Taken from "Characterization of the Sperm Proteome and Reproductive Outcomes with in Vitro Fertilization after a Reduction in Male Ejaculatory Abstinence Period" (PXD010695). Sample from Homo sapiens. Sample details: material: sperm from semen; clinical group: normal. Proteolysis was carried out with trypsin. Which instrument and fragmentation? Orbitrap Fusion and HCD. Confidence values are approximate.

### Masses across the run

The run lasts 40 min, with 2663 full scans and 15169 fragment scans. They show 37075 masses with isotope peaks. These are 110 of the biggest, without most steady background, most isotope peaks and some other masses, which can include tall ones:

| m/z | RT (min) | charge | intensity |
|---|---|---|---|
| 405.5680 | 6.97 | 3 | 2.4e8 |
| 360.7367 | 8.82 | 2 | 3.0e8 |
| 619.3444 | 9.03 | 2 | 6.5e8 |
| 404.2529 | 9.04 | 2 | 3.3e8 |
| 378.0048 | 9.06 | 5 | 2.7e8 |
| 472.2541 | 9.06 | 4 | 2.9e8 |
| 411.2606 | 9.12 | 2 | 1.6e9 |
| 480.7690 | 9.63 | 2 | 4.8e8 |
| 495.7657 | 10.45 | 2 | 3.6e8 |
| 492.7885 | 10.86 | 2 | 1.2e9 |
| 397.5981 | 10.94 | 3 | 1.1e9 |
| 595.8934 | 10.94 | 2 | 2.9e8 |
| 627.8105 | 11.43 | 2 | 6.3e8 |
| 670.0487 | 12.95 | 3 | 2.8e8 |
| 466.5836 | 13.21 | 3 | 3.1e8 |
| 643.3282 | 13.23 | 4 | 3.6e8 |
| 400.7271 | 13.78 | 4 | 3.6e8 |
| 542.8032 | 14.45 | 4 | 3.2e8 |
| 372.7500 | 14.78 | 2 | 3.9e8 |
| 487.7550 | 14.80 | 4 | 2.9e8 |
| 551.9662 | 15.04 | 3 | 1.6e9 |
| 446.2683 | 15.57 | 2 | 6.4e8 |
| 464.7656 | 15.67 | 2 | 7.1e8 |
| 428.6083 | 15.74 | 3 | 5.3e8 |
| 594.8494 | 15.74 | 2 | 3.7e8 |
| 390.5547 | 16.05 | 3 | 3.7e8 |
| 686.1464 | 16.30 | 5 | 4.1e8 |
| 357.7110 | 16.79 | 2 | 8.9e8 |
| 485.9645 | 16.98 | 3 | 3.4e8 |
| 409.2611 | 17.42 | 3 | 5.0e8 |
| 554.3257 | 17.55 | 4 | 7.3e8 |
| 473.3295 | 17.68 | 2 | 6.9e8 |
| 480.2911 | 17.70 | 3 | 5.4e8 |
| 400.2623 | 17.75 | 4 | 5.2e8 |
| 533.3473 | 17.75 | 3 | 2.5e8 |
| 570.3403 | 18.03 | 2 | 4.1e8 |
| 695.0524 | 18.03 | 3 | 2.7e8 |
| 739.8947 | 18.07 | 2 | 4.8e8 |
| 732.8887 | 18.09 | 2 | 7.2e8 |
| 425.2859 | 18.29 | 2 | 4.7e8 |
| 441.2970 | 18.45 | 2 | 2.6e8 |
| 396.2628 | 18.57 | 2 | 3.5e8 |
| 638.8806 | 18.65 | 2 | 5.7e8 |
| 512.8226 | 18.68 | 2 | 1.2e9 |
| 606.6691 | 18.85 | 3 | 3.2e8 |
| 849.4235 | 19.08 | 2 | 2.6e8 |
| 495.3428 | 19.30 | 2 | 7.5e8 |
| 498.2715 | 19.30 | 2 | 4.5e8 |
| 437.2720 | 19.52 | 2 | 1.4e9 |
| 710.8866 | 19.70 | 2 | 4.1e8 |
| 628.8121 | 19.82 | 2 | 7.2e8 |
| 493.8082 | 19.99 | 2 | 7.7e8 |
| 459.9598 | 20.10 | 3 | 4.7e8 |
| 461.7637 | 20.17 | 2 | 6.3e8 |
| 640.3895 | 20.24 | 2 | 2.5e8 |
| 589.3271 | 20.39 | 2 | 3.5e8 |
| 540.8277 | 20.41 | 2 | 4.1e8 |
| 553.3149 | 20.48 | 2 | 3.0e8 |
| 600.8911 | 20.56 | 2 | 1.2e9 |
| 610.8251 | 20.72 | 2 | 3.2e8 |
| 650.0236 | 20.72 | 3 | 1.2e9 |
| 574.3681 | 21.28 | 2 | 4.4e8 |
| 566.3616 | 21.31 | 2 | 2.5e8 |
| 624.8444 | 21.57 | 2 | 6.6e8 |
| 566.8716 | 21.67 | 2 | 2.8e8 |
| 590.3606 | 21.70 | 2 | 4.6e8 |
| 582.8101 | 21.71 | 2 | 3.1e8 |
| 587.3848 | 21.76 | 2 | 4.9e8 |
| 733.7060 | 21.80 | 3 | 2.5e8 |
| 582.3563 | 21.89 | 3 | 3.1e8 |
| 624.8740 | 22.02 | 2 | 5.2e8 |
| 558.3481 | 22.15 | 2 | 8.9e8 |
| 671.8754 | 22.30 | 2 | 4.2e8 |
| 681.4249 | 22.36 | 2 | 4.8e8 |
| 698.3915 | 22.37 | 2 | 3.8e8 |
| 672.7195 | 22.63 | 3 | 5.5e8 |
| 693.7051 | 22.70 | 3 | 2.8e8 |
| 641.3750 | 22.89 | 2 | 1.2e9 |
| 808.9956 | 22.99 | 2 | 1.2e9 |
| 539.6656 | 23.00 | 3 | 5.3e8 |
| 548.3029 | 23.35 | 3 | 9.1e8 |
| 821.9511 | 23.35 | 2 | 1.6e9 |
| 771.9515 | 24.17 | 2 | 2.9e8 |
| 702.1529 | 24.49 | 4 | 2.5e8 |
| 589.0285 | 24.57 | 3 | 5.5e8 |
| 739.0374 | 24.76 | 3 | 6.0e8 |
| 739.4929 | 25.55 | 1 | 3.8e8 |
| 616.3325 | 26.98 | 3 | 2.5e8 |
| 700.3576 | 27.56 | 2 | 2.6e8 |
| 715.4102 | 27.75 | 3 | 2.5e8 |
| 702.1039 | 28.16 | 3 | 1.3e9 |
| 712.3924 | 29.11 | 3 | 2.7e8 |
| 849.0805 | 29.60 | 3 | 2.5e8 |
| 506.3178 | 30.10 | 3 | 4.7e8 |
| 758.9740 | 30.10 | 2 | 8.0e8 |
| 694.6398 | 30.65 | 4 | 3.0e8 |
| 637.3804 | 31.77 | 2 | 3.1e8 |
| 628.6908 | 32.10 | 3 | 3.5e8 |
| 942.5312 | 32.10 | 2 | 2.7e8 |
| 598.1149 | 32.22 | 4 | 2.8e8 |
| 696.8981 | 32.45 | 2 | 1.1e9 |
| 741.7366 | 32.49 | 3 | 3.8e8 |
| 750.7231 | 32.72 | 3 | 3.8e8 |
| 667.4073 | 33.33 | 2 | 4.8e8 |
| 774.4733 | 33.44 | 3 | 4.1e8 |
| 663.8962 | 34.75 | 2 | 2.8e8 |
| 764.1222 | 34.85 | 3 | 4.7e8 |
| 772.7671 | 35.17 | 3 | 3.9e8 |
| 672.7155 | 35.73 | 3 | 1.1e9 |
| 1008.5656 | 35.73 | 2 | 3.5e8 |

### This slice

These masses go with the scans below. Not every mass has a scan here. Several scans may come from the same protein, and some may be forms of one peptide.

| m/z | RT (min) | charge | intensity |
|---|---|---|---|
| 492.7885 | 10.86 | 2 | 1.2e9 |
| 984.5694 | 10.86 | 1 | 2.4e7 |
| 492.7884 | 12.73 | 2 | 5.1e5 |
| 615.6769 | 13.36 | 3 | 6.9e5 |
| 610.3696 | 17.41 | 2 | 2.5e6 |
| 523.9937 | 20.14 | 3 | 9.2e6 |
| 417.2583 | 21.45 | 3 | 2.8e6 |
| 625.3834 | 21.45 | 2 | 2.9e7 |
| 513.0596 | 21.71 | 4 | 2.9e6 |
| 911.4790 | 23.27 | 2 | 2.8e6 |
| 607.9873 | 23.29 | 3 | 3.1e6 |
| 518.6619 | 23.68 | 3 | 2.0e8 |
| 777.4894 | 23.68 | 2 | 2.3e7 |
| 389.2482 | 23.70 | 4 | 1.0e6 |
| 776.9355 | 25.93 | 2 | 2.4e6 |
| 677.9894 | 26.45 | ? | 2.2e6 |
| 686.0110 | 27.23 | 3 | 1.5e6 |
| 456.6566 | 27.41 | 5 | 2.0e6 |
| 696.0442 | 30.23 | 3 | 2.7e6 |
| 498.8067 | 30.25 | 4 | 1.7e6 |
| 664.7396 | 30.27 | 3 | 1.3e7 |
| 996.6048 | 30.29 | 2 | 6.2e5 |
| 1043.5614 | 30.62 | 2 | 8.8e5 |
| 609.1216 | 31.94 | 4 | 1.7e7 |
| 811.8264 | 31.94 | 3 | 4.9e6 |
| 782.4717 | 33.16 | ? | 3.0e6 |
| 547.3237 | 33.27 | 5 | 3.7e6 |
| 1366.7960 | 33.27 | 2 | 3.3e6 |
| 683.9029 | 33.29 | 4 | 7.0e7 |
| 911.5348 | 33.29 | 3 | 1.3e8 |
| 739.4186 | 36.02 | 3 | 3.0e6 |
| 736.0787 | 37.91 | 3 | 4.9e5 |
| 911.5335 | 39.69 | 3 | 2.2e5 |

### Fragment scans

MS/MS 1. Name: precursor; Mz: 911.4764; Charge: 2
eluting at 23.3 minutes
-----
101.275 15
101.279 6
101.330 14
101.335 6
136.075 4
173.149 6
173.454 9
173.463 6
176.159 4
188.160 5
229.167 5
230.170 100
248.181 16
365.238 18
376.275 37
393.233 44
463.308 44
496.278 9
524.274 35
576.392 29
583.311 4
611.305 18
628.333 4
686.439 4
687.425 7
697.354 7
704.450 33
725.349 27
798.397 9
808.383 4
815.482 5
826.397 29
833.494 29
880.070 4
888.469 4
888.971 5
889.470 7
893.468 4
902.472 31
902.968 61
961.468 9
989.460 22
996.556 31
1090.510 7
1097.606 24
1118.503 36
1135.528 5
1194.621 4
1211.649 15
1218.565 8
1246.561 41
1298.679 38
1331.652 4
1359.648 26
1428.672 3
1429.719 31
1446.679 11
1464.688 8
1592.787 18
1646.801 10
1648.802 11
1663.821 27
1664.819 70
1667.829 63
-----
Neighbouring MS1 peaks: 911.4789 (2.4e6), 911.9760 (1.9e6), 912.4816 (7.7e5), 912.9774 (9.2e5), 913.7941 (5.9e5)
Potential peptides:
1. (tmt)-YMSNTYEQLSK(tmt), secure
Fragment matches:
y1 376.275
y2 463.308
y3 576.392
y4 704.450
y5 833.494
y6 996.556
y7 1097.606
y8 1211.649
y9 1298.679
y10 1429.719
b1 393.233
b2 524.274
b3 611.305
b4 725.349
b5 826.397
b6 989.460
b7 1118.503
b8 1246.561
b9 1359.648
b10 1446.679
y4-H2O 686.439
y4-NH3 687.425
y5-H2O 815.482
y8-NH3 1194.621
b5-H2O 808.383
b10-H2O 1428.672
a1 365.238
a2 496.278
a3 583.311
a4 697.354
a5 798.397
a6 961.468
a7 1090.510
a8 1218.565
a9 1331.652
parent-H2O 2+ 902.472
parent-NH3 2+ 902.968
Imm-Y 136.075
whole tag 230.170

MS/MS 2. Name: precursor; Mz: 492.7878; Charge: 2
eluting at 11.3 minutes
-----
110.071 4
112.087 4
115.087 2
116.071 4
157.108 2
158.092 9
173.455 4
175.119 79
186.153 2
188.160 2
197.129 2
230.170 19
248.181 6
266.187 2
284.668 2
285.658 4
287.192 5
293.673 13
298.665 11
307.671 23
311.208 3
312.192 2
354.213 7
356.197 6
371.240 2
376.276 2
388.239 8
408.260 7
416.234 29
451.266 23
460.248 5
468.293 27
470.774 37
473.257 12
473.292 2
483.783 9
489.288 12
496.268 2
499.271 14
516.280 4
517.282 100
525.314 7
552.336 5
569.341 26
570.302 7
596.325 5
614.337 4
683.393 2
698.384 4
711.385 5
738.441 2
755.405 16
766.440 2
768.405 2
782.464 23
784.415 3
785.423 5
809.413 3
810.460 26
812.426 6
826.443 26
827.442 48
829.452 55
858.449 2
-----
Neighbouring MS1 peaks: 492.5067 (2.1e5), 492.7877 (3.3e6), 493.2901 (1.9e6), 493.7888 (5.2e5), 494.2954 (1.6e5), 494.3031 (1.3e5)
Potential peptides:
1. (tmt)-GETPPVR, secure
Fragment matches:
y1 175.119
y3 371.240
y4 468.293
y5 569.341
y6 698.384
b1 287.192
b2 416.234
b3 517.282
b4 614.337
b5 711.385
b6 810.460
y1-H2O 157.108
y1-NH3 158.092
y3-NH3 354.213
y4-NH3 451.266
b3-H2O 499.271
b4-H2O 596.325
a2 388.239
a3 489.288
a5 683.393
a6 782.464
parent-H2O 2+ 483.783
PV internal 197.129
Imm-R-NH3 112.087
whole tag 230.170

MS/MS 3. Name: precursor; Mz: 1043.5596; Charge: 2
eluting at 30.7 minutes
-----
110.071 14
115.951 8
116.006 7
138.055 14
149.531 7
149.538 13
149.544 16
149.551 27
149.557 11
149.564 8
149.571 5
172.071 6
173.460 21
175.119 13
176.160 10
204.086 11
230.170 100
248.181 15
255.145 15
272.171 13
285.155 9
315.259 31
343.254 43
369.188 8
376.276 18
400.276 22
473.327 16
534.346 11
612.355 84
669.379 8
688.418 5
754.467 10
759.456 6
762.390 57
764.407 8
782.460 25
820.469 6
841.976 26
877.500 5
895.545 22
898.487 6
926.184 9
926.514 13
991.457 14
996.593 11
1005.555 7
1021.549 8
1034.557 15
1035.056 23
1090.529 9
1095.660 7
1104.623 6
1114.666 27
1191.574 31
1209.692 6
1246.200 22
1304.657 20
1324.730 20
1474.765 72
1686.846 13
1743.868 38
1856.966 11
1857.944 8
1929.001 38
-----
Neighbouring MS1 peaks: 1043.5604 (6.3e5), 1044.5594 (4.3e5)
Potential peptides:
1. (tmt)-IGPDGLITVNDFTQNPR, favoured
2. (tmt)-IGPDGIITVNDFTQNPR, outside chance
Fragment matches, taking the likeliest candidate:
y1 175.119
y2 272.171
y6 762.390
y8 991.457
y9 1090.529
y10 1191.574
y11 1304.657
y13 1474.765
y15 1686.846
y16 1743.868
b1 343.254
b2 400.276
b4 612.355
b5 669.379
b6 782.460
b7 895.545
b8 996.593
b9 1095.660
b11 1324.730
y2-NH3 255.145
y3-NH3 369.188
a1 315.259
a6 754.467
parent-H2O 2+ 1034.557
parent-NH3 2+ 1035.056
whole tag 230.170

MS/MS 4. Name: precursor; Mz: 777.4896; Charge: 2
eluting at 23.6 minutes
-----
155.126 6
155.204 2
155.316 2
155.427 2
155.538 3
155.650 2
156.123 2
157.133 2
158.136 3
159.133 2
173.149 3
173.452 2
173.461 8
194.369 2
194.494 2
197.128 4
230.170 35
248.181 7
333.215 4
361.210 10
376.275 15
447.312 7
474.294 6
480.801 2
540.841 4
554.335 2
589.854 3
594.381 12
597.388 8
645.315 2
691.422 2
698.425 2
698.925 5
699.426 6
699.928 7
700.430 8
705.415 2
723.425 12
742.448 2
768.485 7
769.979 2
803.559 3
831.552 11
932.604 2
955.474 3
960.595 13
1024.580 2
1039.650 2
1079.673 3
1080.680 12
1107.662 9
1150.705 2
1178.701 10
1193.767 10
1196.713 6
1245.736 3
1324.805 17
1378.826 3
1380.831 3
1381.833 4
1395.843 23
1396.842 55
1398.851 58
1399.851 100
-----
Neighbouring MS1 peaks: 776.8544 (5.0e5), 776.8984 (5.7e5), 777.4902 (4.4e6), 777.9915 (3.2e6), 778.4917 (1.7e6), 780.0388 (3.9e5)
Potential peptides:
1. (tmt)-MLK(tmt)EFAK(tmt), secure
Fragment matches:
y1 376.275
y2 447.312
y3 594.381
y4 723.425
y5 1080.680
y5 2+ 540.841
y6 1193.767
y6 2+ 597.388
b1 361.210
b2 474.294
b3 831.552
b4 960.595
b4 2+ 480.801
b5 1107.662
b5 2+ 554.335
b6 1178.701
b6 2+ 589.854
y4-H2O 705.415
a1 333.215
a3 803.559
a4 932.604
a5 1079.673
a6 1150.705
parent-H2O 2+ 768.485
whole tag 230.170

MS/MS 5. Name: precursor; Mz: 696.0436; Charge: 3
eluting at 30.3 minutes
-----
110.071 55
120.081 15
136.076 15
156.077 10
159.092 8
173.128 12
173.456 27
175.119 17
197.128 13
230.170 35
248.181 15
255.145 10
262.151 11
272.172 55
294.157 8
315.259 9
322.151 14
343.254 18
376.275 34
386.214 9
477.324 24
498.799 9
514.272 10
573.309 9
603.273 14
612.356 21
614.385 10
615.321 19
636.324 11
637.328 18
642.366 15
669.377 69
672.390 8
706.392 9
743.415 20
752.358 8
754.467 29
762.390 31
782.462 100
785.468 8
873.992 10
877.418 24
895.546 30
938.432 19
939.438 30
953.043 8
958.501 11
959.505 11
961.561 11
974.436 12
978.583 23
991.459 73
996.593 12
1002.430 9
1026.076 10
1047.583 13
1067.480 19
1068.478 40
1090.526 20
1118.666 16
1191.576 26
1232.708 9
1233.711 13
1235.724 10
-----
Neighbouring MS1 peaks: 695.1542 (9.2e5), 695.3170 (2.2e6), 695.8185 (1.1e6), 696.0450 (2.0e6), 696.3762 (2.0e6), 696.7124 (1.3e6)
Potential peptides:
1. (tmt)-IGPDGLITVNDFTQNPR, favoured
2. (tmt)-IGPDGIITVNDFTQNPR, outside chance
Fragment matches, taking the likeliest candidate:
y1 175.119
y2 272.172
y3 386.214
y4 514.272
y5 615.321
y6 762.390
y7 877.418
y8 991.459
y9 1090.526
y10 1191.576
b1 343.254
b4 612.356
b5 669.377
b6 782.462
b7 895.546
b8 996.593
y2-NH3 255.145
y8-NH3 974.436
b8-H2O 978.583
a1 315.259
a6 754.467
Imm-F 120.081
whole tag 230.170

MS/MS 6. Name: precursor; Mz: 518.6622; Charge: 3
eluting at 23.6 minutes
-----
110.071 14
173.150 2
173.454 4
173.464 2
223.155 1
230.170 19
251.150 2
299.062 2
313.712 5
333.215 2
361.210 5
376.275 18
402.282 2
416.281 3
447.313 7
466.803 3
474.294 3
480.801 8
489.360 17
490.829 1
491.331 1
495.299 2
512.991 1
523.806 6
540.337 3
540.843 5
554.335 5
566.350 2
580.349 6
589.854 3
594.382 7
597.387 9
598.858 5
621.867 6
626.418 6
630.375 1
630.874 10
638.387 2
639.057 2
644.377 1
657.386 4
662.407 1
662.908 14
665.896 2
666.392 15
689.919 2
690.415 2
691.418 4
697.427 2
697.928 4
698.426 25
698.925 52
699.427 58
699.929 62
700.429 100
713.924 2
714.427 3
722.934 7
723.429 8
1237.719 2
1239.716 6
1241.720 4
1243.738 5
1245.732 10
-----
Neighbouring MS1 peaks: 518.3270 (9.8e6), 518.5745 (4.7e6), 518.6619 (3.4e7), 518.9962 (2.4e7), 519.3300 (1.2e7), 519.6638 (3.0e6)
Same neutral mass as scan 4, in a different charge state and at about the same time. Shared peaks include that scan's b5 2+, b6 2+, y1, y2, y3, y4, y5 2+ and y6 2+.
Potential peptides:
1. (tmt)-MLK(tmt)EFAK(tmt), probable
Fragment matches:
y1 376.275
y2 447.313
y3 594.382
y4 723.429
y5 2+ 540.843
y6 2+ 597.387
b1 361.210
b2 474.294
b3 2+ 416.281
b4 2+ 480.801
b5 2+ 554.335
b6 2+ 589.854
a1 333.215
parent-NH3 3+ 512.991
whole tag 230.170

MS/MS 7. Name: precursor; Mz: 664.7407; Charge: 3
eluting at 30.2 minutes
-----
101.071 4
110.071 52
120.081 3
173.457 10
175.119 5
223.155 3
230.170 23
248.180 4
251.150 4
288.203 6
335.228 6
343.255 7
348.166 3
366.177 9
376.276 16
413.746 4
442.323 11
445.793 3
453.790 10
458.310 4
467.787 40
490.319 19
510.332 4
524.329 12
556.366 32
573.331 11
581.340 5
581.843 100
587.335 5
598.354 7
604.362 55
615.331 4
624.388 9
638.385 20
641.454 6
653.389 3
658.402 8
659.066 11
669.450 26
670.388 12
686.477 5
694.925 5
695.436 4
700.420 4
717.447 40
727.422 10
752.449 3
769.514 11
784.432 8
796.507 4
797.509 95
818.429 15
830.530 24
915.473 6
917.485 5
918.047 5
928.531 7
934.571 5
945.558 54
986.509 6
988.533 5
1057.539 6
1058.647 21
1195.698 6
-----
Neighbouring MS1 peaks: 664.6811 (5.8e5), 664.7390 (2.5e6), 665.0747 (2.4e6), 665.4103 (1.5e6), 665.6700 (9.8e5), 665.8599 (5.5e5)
Potential peptides:
1. (tmt)-LVNLQHLDLLNNK(tmt), secure
Fragment matches:
y1 376.276
y2 490.319
y3 604.362
y4 717.447
y5 830.530
y6 945.558
y7 1058.647
y8 1195.698
y8 2+ 598.354
b1 343.255
b2 442.323
b3 556.366
b4 669.450
b5 797.509
b6 934.571
b6 2+ 467.787
b7 2+ 524.329
b8 2+ 581.843
b9 2+ 638.385
b10 2+ 694.925
y3-NH3 587.335
y4-NH3 700.420
y6-NH3 928.531
b8-NH3 2+ 573.331
a4 641.454
a5 769.514
parent-NH3 3+ 659.066
HL-CO internal 223.155
HL internal 251.150
HLD internal 366.177
Imm-Q 101.071
Imm-H 110.071
whole tag 230.170

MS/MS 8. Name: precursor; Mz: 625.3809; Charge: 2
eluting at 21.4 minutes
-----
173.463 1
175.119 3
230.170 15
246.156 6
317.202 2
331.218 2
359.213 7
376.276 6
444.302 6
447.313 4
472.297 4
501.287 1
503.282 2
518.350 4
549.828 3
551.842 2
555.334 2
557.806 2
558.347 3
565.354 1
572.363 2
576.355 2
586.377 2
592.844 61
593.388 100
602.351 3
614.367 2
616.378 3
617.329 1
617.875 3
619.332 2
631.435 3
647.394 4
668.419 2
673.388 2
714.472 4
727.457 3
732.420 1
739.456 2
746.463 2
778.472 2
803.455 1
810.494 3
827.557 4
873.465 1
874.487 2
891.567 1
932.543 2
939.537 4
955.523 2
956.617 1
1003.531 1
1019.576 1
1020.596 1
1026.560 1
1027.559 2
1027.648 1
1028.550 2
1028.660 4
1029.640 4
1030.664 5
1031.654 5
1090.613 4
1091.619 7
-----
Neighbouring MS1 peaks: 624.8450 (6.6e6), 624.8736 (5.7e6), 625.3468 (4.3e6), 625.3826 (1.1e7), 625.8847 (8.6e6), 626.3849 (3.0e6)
Potential peptides:
1. (tmt)-EIM(ox)LAAK(tmt), probable
Fragment matches:
y1 376.276
y2 447.313
y3 518.350
y4 631.435
y5 778.472
b1 359.213
b2 472.297
b3 619.332
b4 732.420
b5 803.455
b6 874.487
y5-CH4SO 714.472
y6-CH4SO 827.557
b3-CH4SO 555.334
b4-CH4SO 668.419
b5-CH4SO 739.456
b6-CH4SO 810.494
a1 331.218
a2 444.302
parent-CH4SO 2+ 593.388
parent-H2O 2+ 616.378
whole tag 230.170

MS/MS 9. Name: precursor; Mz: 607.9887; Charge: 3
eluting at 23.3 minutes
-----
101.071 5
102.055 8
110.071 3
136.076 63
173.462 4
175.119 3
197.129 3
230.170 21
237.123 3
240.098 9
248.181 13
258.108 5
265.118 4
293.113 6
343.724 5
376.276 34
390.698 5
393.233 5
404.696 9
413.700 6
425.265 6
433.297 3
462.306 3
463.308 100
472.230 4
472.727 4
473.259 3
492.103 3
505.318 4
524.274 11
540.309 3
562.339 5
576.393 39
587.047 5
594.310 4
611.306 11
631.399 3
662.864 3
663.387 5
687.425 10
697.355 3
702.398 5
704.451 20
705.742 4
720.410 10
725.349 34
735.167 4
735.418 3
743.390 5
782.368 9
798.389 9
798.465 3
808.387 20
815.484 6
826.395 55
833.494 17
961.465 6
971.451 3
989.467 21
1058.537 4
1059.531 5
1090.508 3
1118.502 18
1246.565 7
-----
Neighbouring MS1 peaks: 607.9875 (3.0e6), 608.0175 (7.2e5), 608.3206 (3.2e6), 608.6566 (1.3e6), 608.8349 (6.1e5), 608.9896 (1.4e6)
Same neutral mass as scan 1, in a different charge state and at about the same time. Shared peaks include that scan's b6, b7, b8, y1, y2, y3, y4 and y5.
Potential peptides:
1. (tmt)-YMSNTYEQLSK(tmt), secure
Fragment matches:
y1 376.276
y2 463.308
y3 576.393
y4 704.451
y5 833.494
b1 393.233
b2 524.274
b3 611.306
b4 725.349
b5 826.395
b6 989.467
b7 1118.502
b8 1246.565
y4-NH3 687.425
y4-H2O 2+ 343.724
y5-H2O 815.484
b5-H2O 808.387
b6-H2O 971.451
a4 697.355
a6 961.465
a7 1090.508
TY-CO internal 237.123
EQ-H2O internal 240.098
EQ internal 258.108
TY internal 265.118
YE internal 293.113
Imm-Q 101.071
Imm-E 102.055
Imm-Y 136.076
whole tag 230.170

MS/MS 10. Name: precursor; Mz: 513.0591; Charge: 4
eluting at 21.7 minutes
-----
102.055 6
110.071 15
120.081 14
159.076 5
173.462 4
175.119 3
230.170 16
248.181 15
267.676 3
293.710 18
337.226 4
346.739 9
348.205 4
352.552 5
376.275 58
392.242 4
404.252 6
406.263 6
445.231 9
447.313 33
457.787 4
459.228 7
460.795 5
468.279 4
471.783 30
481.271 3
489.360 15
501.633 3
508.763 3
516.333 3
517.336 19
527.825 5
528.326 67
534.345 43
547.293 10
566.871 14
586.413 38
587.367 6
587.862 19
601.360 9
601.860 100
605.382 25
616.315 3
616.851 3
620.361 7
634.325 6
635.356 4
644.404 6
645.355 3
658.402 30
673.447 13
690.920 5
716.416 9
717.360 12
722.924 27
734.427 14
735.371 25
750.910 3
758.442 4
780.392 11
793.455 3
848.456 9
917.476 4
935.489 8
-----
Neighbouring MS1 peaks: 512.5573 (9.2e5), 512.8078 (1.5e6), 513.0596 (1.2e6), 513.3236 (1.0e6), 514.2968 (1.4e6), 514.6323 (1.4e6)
Potential peptides:
1. (tmt)-K(tmt)HSMLFIEASAK(tmt), secure
Fragment matches:
y1 376.275
y2 447.313
y3 534.345
y3 2+ 267.676
y4 605.382
y5 734.427
b3 2+ 406.263
b4 2+ 471.783
b5 2+ 528.326
b5 3+ 352.552
b6 2+ 601.860
b7 2+ 658.402
b8 2+ 722.924
b9 2+ 758.442
y3-H2O 516.333
y4-H2O 587.367
y5-H2O 716.416
AS internal 159.076
Imm-E 102.055
Imm-H 110.071
Imm-F 120.081
whole tag 230.170

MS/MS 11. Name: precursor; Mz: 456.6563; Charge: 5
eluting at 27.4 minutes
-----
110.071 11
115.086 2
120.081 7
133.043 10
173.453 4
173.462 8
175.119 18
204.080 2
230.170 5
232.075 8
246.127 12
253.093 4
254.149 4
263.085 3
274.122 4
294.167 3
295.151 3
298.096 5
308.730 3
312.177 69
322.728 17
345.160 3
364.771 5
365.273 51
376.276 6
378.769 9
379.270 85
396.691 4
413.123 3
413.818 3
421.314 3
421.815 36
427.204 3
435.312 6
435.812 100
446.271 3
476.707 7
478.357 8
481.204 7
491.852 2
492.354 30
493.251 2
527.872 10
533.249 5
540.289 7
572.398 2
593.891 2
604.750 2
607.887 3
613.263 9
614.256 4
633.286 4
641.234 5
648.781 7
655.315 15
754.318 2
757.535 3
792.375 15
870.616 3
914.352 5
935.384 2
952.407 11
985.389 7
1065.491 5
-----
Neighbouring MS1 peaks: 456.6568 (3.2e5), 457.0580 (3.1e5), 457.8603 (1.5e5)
Potential peptides:
1. (tmt)-K(tmt)GLLIAC(cam)LC(cam)HDLDHR, secure
Fragment matches:
y1 175.119
y2 312.177
y3 427.204
y4 540.289
y5 655.315
y6 792.375
y6 2+ 396.691
y7 952.407
y7 2+ 476.707
y8 1065.491
y8 2+ 533.249
y9 2+ 613.263
y10 2+ 648.781
b2 2+ 322.728
b3 757.535
b3 2+ 379.270
b4 870.616
b4 2+ 435.812
b5 2+ 492.354
b6 2+ 527.872
b7 2+ 607.887
y2-H2O 294.167
y2-NH3 295.151
y7-NH3 935.384
y9-NH3 2+ 604.750
AC(cam)-CO internal 204.080
AC(cam) internal 232.075
C(cam)L-CO internal 246.127
HD internal 253.093
C(cam)L internal 274.122
C(cam)H internal 298.096
IAC(cam) internal 345.160
C(cam)HD internal 413.123
HDLD internal 481.204
Imm-H 110.071
Imm-C(cam) 133.043
whole tag 230.170

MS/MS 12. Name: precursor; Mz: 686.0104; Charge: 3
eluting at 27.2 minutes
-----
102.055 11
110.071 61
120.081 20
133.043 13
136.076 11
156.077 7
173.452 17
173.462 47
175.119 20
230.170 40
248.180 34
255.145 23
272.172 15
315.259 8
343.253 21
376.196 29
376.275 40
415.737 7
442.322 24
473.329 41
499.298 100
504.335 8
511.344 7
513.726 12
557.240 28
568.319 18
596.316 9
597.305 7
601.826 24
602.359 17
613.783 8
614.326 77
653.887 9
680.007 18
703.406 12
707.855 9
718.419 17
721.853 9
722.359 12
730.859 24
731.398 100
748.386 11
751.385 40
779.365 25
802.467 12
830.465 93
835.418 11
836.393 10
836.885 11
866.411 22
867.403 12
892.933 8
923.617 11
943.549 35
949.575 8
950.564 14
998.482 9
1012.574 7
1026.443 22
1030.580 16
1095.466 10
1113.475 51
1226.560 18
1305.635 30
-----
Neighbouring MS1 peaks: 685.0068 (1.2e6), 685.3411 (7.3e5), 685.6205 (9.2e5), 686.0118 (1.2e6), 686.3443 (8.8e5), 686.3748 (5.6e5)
Potential peptides:
1. (tmt)-IVC(cam)EVLSC(cam)DHN(deam)GGLPR, secure
Fragment matches:
y1 175.119
y2 272.172
y5 499.298
y6 614.326
y7 751.385
y7 2+ 376.196
y8 866.411
y9 1026.443
y9 2+ 513.726
y10 1113.475
y10 2+ 557.240
y11 1226.560
y11 2+ 613.783
b1 343.253
b2 442.322
b3 602.359
b4 731.398
b5 830.465
b6 943.549
b7 1030.580
b9 1305.635
b10 2+ 721.853
b11 2+ 779.365
b13 2+ 836.393
b14 2+ 892.933
y2-NH3 255.145
y6-NH3 597.305
y10-H2O 1095.466
b7-H2O 1012.574
a1 315.259
a4 703.406
a5 802.467
parent-H2O 3+ 680.007
Imm-E 102.055
Imm-H 110.071
Imm-C(cam) 133.043
whole tag 230.170
b10 2+ iso1 722.359

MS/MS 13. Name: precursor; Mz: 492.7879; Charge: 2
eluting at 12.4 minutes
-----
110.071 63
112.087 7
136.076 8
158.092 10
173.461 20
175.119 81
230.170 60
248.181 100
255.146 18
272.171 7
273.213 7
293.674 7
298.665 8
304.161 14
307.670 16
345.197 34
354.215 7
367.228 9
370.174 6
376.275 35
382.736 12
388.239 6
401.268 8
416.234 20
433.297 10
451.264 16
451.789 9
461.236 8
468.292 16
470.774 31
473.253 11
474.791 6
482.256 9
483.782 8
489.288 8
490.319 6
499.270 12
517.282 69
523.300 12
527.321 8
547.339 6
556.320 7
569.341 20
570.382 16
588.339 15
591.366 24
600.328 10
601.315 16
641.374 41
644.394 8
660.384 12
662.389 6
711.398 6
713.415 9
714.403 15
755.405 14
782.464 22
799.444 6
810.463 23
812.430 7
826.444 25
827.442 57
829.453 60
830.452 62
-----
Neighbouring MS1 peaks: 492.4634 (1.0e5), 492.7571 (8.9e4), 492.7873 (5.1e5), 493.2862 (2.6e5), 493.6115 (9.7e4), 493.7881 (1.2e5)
Same precursor as scan 2. Recurring here: that scan's b2, b3, b6, y1, y4 and y5.
Potential peptides:
1. (tmt)-GETPPVR, probable
Fragment matches:
y1 175.119
y4 468.292
y5 569.341
b2 416.234
b3 517.282
b6 810.463
y1-NH3 158.092
y3-NH3 354.215
y4-NH3 451.264
b3-H2O 499.270
a2 388.239
a3 489.288
a6 782.464
parent-H2O 2+ 483.782
Imm-R-NH3 112.087
whole tag 230.170

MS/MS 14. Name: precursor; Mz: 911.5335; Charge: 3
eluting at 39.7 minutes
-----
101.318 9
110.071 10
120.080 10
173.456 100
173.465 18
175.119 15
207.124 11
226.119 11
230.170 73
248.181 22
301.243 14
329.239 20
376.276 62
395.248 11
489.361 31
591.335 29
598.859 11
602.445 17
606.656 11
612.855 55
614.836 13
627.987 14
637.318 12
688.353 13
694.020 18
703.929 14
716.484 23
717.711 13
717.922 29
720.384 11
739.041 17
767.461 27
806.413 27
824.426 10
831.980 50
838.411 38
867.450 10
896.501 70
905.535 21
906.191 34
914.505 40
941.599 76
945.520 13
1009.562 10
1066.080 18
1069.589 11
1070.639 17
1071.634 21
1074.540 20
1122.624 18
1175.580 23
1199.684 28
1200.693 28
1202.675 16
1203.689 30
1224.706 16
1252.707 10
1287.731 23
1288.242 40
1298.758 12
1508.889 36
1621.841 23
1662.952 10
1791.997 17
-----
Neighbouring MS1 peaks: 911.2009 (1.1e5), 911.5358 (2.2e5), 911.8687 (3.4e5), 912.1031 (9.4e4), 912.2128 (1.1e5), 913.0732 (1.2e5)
Potential peptides:
1. (tmt)-VFDEFK(tmt)PLVEEPQNLIK(tmt), secure
Fragment matches:
y1 376.276
y2 489.361
y3 602.445
y4 716.484
y6 941.599
y7 1070.639
y8 1199.684
y9 1298.758
y11 1508.889
y14 2+ 1071.634
y16 2+ 1202.675
b1 329.239
b3 591.335
b4 720.384
b5 867.450
b6 1224.706
b6 2+ 612.855
b8 2+ 717.922
b9 2+ 767.461
b10 1662.952
b10 2+ 831.980
b11 1791.997
b11 2+ 896.501
b14 2+ 1066.080
b15 2+ 1122.624
a1 301.243
parent-H2O 3+ 905.535
PQ internal 226.119
Imm-F 120.080
whole tag 230.170
y8 iso1 1200.693

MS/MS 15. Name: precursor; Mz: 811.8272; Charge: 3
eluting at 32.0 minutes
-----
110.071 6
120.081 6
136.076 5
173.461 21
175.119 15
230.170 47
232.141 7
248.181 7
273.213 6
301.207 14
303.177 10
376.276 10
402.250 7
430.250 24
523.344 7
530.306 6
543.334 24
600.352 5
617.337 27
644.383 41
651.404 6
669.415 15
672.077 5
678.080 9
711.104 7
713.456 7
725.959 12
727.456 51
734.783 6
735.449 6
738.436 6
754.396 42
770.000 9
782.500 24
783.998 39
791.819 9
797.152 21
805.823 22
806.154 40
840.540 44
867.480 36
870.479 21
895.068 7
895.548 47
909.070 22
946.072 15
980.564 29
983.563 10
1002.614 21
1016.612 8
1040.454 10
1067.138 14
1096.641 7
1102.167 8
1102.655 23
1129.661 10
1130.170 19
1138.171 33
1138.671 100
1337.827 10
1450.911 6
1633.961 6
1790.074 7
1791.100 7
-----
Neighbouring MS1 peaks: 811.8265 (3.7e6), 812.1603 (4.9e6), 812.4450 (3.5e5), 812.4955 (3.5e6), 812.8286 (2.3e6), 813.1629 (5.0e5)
Potential peptides:
1. (tmt)-AELTPELLK(tmt)ILHSQVAGR, secure
Fragment matches:
y1 175.119
y2 232.141
y3 303.177
y4 402.250
y5 530.306
y6 617.337
y7 754.396
y8 867.480
y9 980.564
y10 1337.827
y10 2+ 669.415
y11 1450.911
y11 2+ 725.959
y12 2+ 782.500
y14 1790.074
y14 2+ 895.548
y15 2+ 946.072
y16 2+ 1002.614
y17 2+ 1067.138
b1 301.207
b2 430.250
b3 543.334
b4 644.383
b6 870.479
b7 983.563
b8 1096.641
b9 2+ 727.456
b10 2+ 783.998
b11 2+ 840.540
b12 2+ 909.070
b14 2+ 1016.612
b17 2+ 1130.170
a1 273.213
parent-H2O 3+ 805.823
parent-NH3 3+ 806.154
Imm-H 110.071
whole tag 230.170

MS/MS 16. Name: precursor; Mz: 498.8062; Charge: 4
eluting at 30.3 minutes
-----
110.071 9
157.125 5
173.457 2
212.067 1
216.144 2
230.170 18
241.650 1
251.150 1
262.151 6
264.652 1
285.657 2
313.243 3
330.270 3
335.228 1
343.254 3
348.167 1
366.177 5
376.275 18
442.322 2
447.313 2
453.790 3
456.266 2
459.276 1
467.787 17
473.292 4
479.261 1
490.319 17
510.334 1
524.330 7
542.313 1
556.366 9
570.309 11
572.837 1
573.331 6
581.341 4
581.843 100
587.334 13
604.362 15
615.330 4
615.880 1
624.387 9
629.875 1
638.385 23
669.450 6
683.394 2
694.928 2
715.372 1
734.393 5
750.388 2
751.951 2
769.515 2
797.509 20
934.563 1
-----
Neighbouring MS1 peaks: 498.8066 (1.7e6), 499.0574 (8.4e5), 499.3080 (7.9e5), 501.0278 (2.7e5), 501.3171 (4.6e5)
Same neutral mass as scan 7, in a different charge state and at about the same time. Shared peaks include that scan's b6 2+, b7 2+, b8 2+, b9 2+, b10 2+, y1, y2 and y3.
Potential peptides:
1. (tmt)-LVNLQHLDLLNNK(tmt), secure
Fragment matches:
y1 376.275
y2 490.319
y3 604.362
b1 343.254
b2 442.322
b3 556.366
b4 669.450
b5 797.509
b6 934.563
b6 2+ 467.787
b7 2+ 524.330
b8 2+ 581.843
b9 2+ 638.385
b10 2+ 694.928
b11 2+ 751.951
y2-NH3 473.292
y3-NH3 587.334
b6-NH3 2+ 459.276
b8-H2O 2+ 572.837
b8-NH3 2+ 573.331
b9-NH3 2+ 629.875
a5 769.515
HL internal 251.150
HLD internal 366.177
HLDL internal 479.261
Imm-H 110.071
whole tag 230.170

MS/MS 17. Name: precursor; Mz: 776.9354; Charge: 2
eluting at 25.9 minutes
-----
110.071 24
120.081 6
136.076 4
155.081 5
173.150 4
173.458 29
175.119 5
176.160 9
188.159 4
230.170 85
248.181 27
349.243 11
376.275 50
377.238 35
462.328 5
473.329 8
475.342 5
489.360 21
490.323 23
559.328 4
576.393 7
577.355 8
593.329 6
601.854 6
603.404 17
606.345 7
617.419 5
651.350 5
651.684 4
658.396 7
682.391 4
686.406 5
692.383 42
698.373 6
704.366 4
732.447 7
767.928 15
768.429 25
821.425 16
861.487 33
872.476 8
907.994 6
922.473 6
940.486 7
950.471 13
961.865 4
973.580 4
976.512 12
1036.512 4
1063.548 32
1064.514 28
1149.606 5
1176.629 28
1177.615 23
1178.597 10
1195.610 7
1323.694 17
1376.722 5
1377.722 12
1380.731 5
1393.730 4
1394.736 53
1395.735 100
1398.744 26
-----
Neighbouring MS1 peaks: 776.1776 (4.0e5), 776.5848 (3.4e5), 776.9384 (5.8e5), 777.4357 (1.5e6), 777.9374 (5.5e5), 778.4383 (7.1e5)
Potential peptides:
1. (tmt)-FLSDEENLK(tmt), secure
Fragment matches:
y1 376.275
y2 489.360
y3 603.404
y4 732.447
y5 861.487
y6 976.512
y7 1063.548
y8 1176.629
b1 377.238
b2 490.323
b3 577.355
b4 692.383
b5 821.425
b6 950.471
b7 1064.514
a1 349.243
a2 462.328
a6 922.473
a7 1036.512
parent-H2O 2+ 767.928
parent-NH3 2+ 768.429
Imm-F 120.081
whole tag 230.170

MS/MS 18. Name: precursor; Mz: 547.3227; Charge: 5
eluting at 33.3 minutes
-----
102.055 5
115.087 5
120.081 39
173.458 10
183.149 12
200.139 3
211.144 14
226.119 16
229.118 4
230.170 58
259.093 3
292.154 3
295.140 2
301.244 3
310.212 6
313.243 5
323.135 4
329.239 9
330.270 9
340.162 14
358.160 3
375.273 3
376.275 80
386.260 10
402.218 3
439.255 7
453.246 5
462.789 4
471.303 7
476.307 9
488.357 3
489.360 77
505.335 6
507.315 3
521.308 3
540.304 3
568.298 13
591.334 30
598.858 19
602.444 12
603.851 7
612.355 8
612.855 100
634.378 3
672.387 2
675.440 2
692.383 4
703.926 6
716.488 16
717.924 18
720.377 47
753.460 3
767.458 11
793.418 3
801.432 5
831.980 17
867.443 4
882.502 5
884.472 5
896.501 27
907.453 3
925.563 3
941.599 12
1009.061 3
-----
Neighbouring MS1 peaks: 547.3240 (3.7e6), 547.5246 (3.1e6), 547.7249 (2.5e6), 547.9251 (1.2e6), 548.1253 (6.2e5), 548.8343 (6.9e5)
Same neutral mass as scan 14, in a different charge state, but 6 min earlier. Shared peaks include that scan's b9 2+, b10 2+, b11 2+, y1, y2, y3, y4 and y6.
Potential peptides:
1. (tmt)-VFDEFK(tmt)PLVEEPQNLIK(tmt), secure
Fragment matches:
y1 376.275
y2 489.360
y3 602.444
y4 716.488
y6 941.599
y6 2+ 471.303
b1 329.239
b2 476.307
b3 591.334
b4 720.377
b5 867.443
b6 2+ 612.855
b8 2+ 717.924
b9 2+ 767.458
b10 2+ 831.980
b11 2+ 896.501
b13 2+ 1009.061
y6-NH3 2+ 462.789
b6-H2O 2+ 603.851
a1 301.244
a4 692.383
PL-CO internal 183.149
PL internal 211.144
PQ internal 226.119
VE internal 229.118
EE internal 259.093
PLV internal 310.212
PQN internal 340.162
VEE internal 358.160
PLVE internal 439.255
PQNL internal 453.246
FK(tmt) internal 505.335
PLVEE internal 568.298
EFK(tmt) internal 634.378
Imm-E 102.055
Imm-F 120.081
whole tag 230.170

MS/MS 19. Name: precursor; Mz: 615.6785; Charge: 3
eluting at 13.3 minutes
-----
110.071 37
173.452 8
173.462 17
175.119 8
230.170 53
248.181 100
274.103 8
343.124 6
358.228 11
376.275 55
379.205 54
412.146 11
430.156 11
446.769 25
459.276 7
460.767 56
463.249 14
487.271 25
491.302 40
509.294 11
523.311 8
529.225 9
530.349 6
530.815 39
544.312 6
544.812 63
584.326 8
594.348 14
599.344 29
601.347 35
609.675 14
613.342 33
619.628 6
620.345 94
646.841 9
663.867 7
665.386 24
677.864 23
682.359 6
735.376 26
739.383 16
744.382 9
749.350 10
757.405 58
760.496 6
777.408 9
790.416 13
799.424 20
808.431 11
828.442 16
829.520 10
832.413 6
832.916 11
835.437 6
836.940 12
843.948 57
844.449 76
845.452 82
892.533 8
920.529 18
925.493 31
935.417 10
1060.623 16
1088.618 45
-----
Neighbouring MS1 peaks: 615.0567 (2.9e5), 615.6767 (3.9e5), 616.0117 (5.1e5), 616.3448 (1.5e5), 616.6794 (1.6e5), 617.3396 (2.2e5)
Potential peptides: no reliable match

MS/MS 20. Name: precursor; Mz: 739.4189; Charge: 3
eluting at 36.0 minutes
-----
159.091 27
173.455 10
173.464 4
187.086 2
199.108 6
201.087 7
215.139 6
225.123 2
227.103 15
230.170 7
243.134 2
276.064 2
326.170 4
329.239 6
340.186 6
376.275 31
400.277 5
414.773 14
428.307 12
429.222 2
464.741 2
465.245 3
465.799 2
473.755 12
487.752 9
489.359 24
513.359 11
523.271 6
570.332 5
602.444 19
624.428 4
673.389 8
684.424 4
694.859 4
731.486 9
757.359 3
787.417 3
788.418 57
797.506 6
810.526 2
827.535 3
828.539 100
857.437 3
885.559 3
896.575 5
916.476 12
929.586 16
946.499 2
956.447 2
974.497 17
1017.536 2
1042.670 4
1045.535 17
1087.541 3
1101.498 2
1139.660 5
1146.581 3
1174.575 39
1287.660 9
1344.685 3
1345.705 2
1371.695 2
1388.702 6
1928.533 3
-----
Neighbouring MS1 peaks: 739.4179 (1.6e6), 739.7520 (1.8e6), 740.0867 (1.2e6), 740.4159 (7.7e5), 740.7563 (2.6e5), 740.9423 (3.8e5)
Potential peptides:
1. (tmt)-VALC(cam)N(deam)WAELTPELLK(tmt), secure
Fragment matches:
y1 376.275
y2 489.359
y3 602.444
y4 731.486
y5 828.539
y5 2+ 414.773
y6 929.586
y7 1042.670
b1 329.239
b2 400.277
b3 513.359
b4 673.389
b5 788.418
b6 974.497
b7 1045.535
b8 1174.575
b9 1287.660
b10 1388.702
y5-H2O 810.526
a6 946.499
a7 1017.536
a8 1146.581
TP internal 199.108
AE internal 201.087
LT internal 215.139
EL-H2O internal 225.123
PE internal 227.103
EL internal 243.134
C(cam)N(deam) internal 276.064
PEL internal 340.186
Imm-W 159.091
whole tag 230.170

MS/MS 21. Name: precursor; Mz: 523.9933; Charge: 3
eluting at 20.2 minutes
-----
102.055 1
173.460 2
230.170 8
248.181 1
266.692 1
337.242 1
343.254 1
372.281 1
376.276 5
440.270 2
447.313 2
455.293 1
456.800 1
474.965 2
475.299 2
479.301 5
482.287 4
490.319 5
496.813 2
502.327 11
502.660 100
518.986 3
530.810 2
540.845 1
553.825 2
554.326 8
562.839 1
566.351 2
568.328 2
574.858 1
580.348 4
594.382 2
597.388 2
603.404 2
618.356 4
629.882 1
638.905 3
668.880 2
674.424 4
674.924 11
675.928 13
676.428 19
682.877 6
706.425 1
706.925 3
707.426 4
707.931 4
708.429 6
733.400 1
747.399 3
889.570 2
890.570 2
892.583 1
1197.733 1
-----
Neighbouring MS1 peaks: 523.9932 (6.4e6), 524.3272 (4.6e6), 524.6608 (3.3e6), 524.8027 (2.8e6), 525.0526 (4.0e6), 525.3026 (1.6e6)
Compared with scan 6, this peptide measures about 15.99 Da heavier. Recurring here: that scan's y1, y2, y3, y5 2+ and y6 2+.
Potential peptides:
1. (tmt)-M(ox)LK(tmt)EFAK(tmt), probable
Fragment matches:
y1 376.276
y2 447.313
y3 594.382
y5 2+ 540.845
y6 2+ 597.388
b5-NH3 2+ 553.825
parent-CH4SO 3+ 502.660
Imm-E 102.055
whole tag 230.170

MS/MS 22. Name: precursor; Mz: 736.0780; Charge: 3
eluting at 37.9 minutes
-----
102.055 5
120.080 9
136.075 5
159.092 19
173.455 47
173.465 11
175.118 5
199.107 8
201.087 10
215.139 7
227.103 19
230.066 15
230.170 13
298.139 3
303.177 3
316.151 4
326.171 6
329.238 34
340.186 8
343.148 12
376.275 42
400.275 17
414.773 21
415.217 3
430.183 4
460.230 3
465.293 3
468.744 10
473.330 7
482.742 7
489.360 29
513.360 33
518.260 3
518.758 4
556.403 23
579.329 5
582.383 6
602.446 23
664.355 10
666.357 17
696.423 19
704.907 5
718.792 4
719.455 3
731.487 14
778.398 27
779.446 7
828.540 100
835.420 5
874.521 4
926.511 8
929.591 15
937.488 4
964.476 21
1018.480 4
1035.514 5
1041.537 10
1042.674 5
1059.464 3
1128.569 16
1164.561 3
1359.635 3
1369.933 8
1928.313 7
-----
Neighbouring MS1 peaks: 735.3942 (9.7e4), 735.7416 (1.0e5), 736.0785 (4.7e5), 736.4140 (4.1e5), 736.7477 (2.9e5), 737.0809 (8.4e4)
Relative to scan 20, this peptide measures about 10.02 Da lighter. The peaks in common include that scan's y1, y2, y3, y4, y5, y5 2+, y6 and y7. Shifted by that mass: scan 20's b5 to 778.398, b6 to 964.476, b7 to 1035.514, b8 to 1164.561.
Potential peptides:
1. (tmt)-VALC(triox)NWAELTPELLK(tmt), probable
Fragment matches:
y1 376.275
y2 489.360
y3 602.446
y4 731.487
y5 828.540
y5 2+ 414.773
y6 929.591
y6 2+ 465.293
y7 1042.674
b1 329.238
b2 400.275
b3 513.360
b4 664.355
b5 778.398
b6 964.476
b7 1035.514
b8 1164.561
b7-NH3 1018.480
TP internal 199.107
AE internal 201.087
LT internal 215.139
PE internal 227.103
PEL internal 340.186
AELT internal 415.217
Imm-E 102.055
Imm-W 159.092
whole tag 230.170

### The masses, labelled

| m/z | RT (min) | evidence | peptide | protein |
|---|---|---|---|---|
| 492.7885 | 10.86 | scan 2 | (tmt)-GETPPVR | ROPN1B (or a close relative) |
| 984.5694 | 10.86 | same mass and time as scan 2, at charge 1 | (tmt)-GETPPVR | ROPN1B (or a close relative) |
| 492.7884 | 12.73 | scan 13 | (tmt)-GETPPVR | ROPN1B (or a close relative) |
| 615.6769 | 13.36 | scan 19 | unknown | - |
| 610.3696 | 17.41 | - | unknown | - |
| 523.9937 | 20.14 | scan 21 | (tmt)-M(ox)LK(tmt)EFAK(tmt) | ROPN1B (or a close relative) |
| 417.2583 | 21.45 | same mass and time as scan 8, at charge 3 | (tmt)-EIM(ox)LAAK(tmt) | COX5B |
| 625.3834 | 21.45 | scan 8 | (tmt)-EIM(ox)LAAK(tmt) | COX5B |
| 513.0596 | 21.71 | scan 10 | (tmt)-K(tmt)HSMLFIEASAK(tmt) | RAB18 |
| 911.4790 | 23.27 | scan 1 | (tmt)-YMSNTYEQLSK(tmt) | USP4 |
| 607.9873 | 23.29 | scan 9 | (tmt)-YMSNTYEQLSK(tmt) | USP4 |
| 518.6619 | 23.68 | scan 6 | (tmt)-MLK(tmt)EFAK(tmt) | ROPN1B (or a close relative) |
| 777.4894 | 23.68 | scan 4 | (tmt)-MLK(tmt)EFAK(tmt) | ROPN1B (or a close relative) |
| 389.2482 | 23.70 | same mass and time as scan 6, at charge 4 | (tmt)-MLK(tmt)EFAK(tmt) | ROPN1B (or a close relative) |
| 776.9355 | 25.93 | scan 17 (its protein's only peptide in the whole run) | (tmt)-FLSDEENLK(tmt) | PTS (rests on one peptide) |
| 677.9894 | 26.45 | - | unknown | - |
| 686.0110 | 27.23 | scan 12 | (tmt)-IVC(cam)EVLSC(cam)DHN(deam)GGLPR | ROPN1B |
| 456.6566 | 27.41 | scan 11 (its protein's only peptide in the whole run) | (tmt)-K(tmt)GLLIAC(cam)LC(cam)HDLDHR | PDE10A (rests on one peptide) |
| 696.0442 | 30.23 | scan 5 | (tmt)-IGPDGLITVNDFTQNPR (I or L uncertain) | ROPN1B (or a close relative) |
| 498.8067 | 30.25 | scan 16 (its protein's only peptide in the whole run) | (tmt)-LVNLQHLDLLNNK(tmt) | LRRC59 (rests on one peptide) |
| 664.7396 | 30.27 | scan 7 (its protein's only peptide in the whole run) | (tmt)-LVNLQHLDLLNNK(tmt) | LRRC59 (rests on one peptide) |
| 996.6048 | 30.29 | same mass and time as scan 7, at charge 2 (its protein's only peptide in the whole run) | (tmt)-LVNLQHLDLLNNK(tmt) | LRRC59 (rests on one peptide) |
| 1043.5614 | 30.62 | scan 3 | (tmt)-IGPDGLITVNDFTQNPR (I or L uncertain) | ROPN1B (or a close relative) |
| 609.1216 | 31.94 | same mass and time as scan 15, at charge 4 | (tmt)-AELTPELLK(tmt)ILHSQVAGR | ROPN1B (or a close relative) |
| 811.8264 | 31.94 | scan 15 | (tmt)-AELTPELLK(tmt)ILHSQVAGR | ROPN1B (or a close relative) |
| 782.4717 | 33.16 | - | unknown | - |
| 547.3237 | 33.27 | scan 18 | (tmt)-VFDEFK(tmt)PLVEEPQNLIK(tmt) | ALB |
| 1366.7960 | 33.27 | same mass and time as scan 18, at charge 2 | (tmt)-VFDEFK(tmt)PLVEEPQNLIK(tmt) | ALB |
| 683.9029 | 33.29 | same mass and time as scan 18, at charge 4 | (tmt)-VFDEFK(tmt)PLVEEPQNLIK(tmt) | ALB |
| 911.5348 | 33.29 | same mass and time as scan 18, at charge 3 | (tmt)-VFDEFK(tmt)PLVEEPQNLIK(tmt) | ALB |
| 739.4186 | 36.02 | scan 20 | (tmt)-VALC(cam)N(deam)WAELTPELLK(tmt) | ROPN1B |
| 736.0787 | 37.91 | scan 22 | (tmt)-VALC(triox)NWAELTPELLK(tmt) | ROPN1B |
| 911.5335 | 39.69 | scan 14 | (tmt)-VFDEFK(tmt)PLVEEPQNLIK(tmt) | ALB |

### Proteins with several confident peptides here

- Scans 2, 3, 4, 5, 6, 12, 13, 15, 20, 21 and 22: 6 peptides of Ropporin-1B (ROPN1B, Q9BZX4). These scans cover residues 17-23, 47-53, 59-82, 140-155 and 192-208 of its 212 residues. 4 of the peptides could also come from a close relative.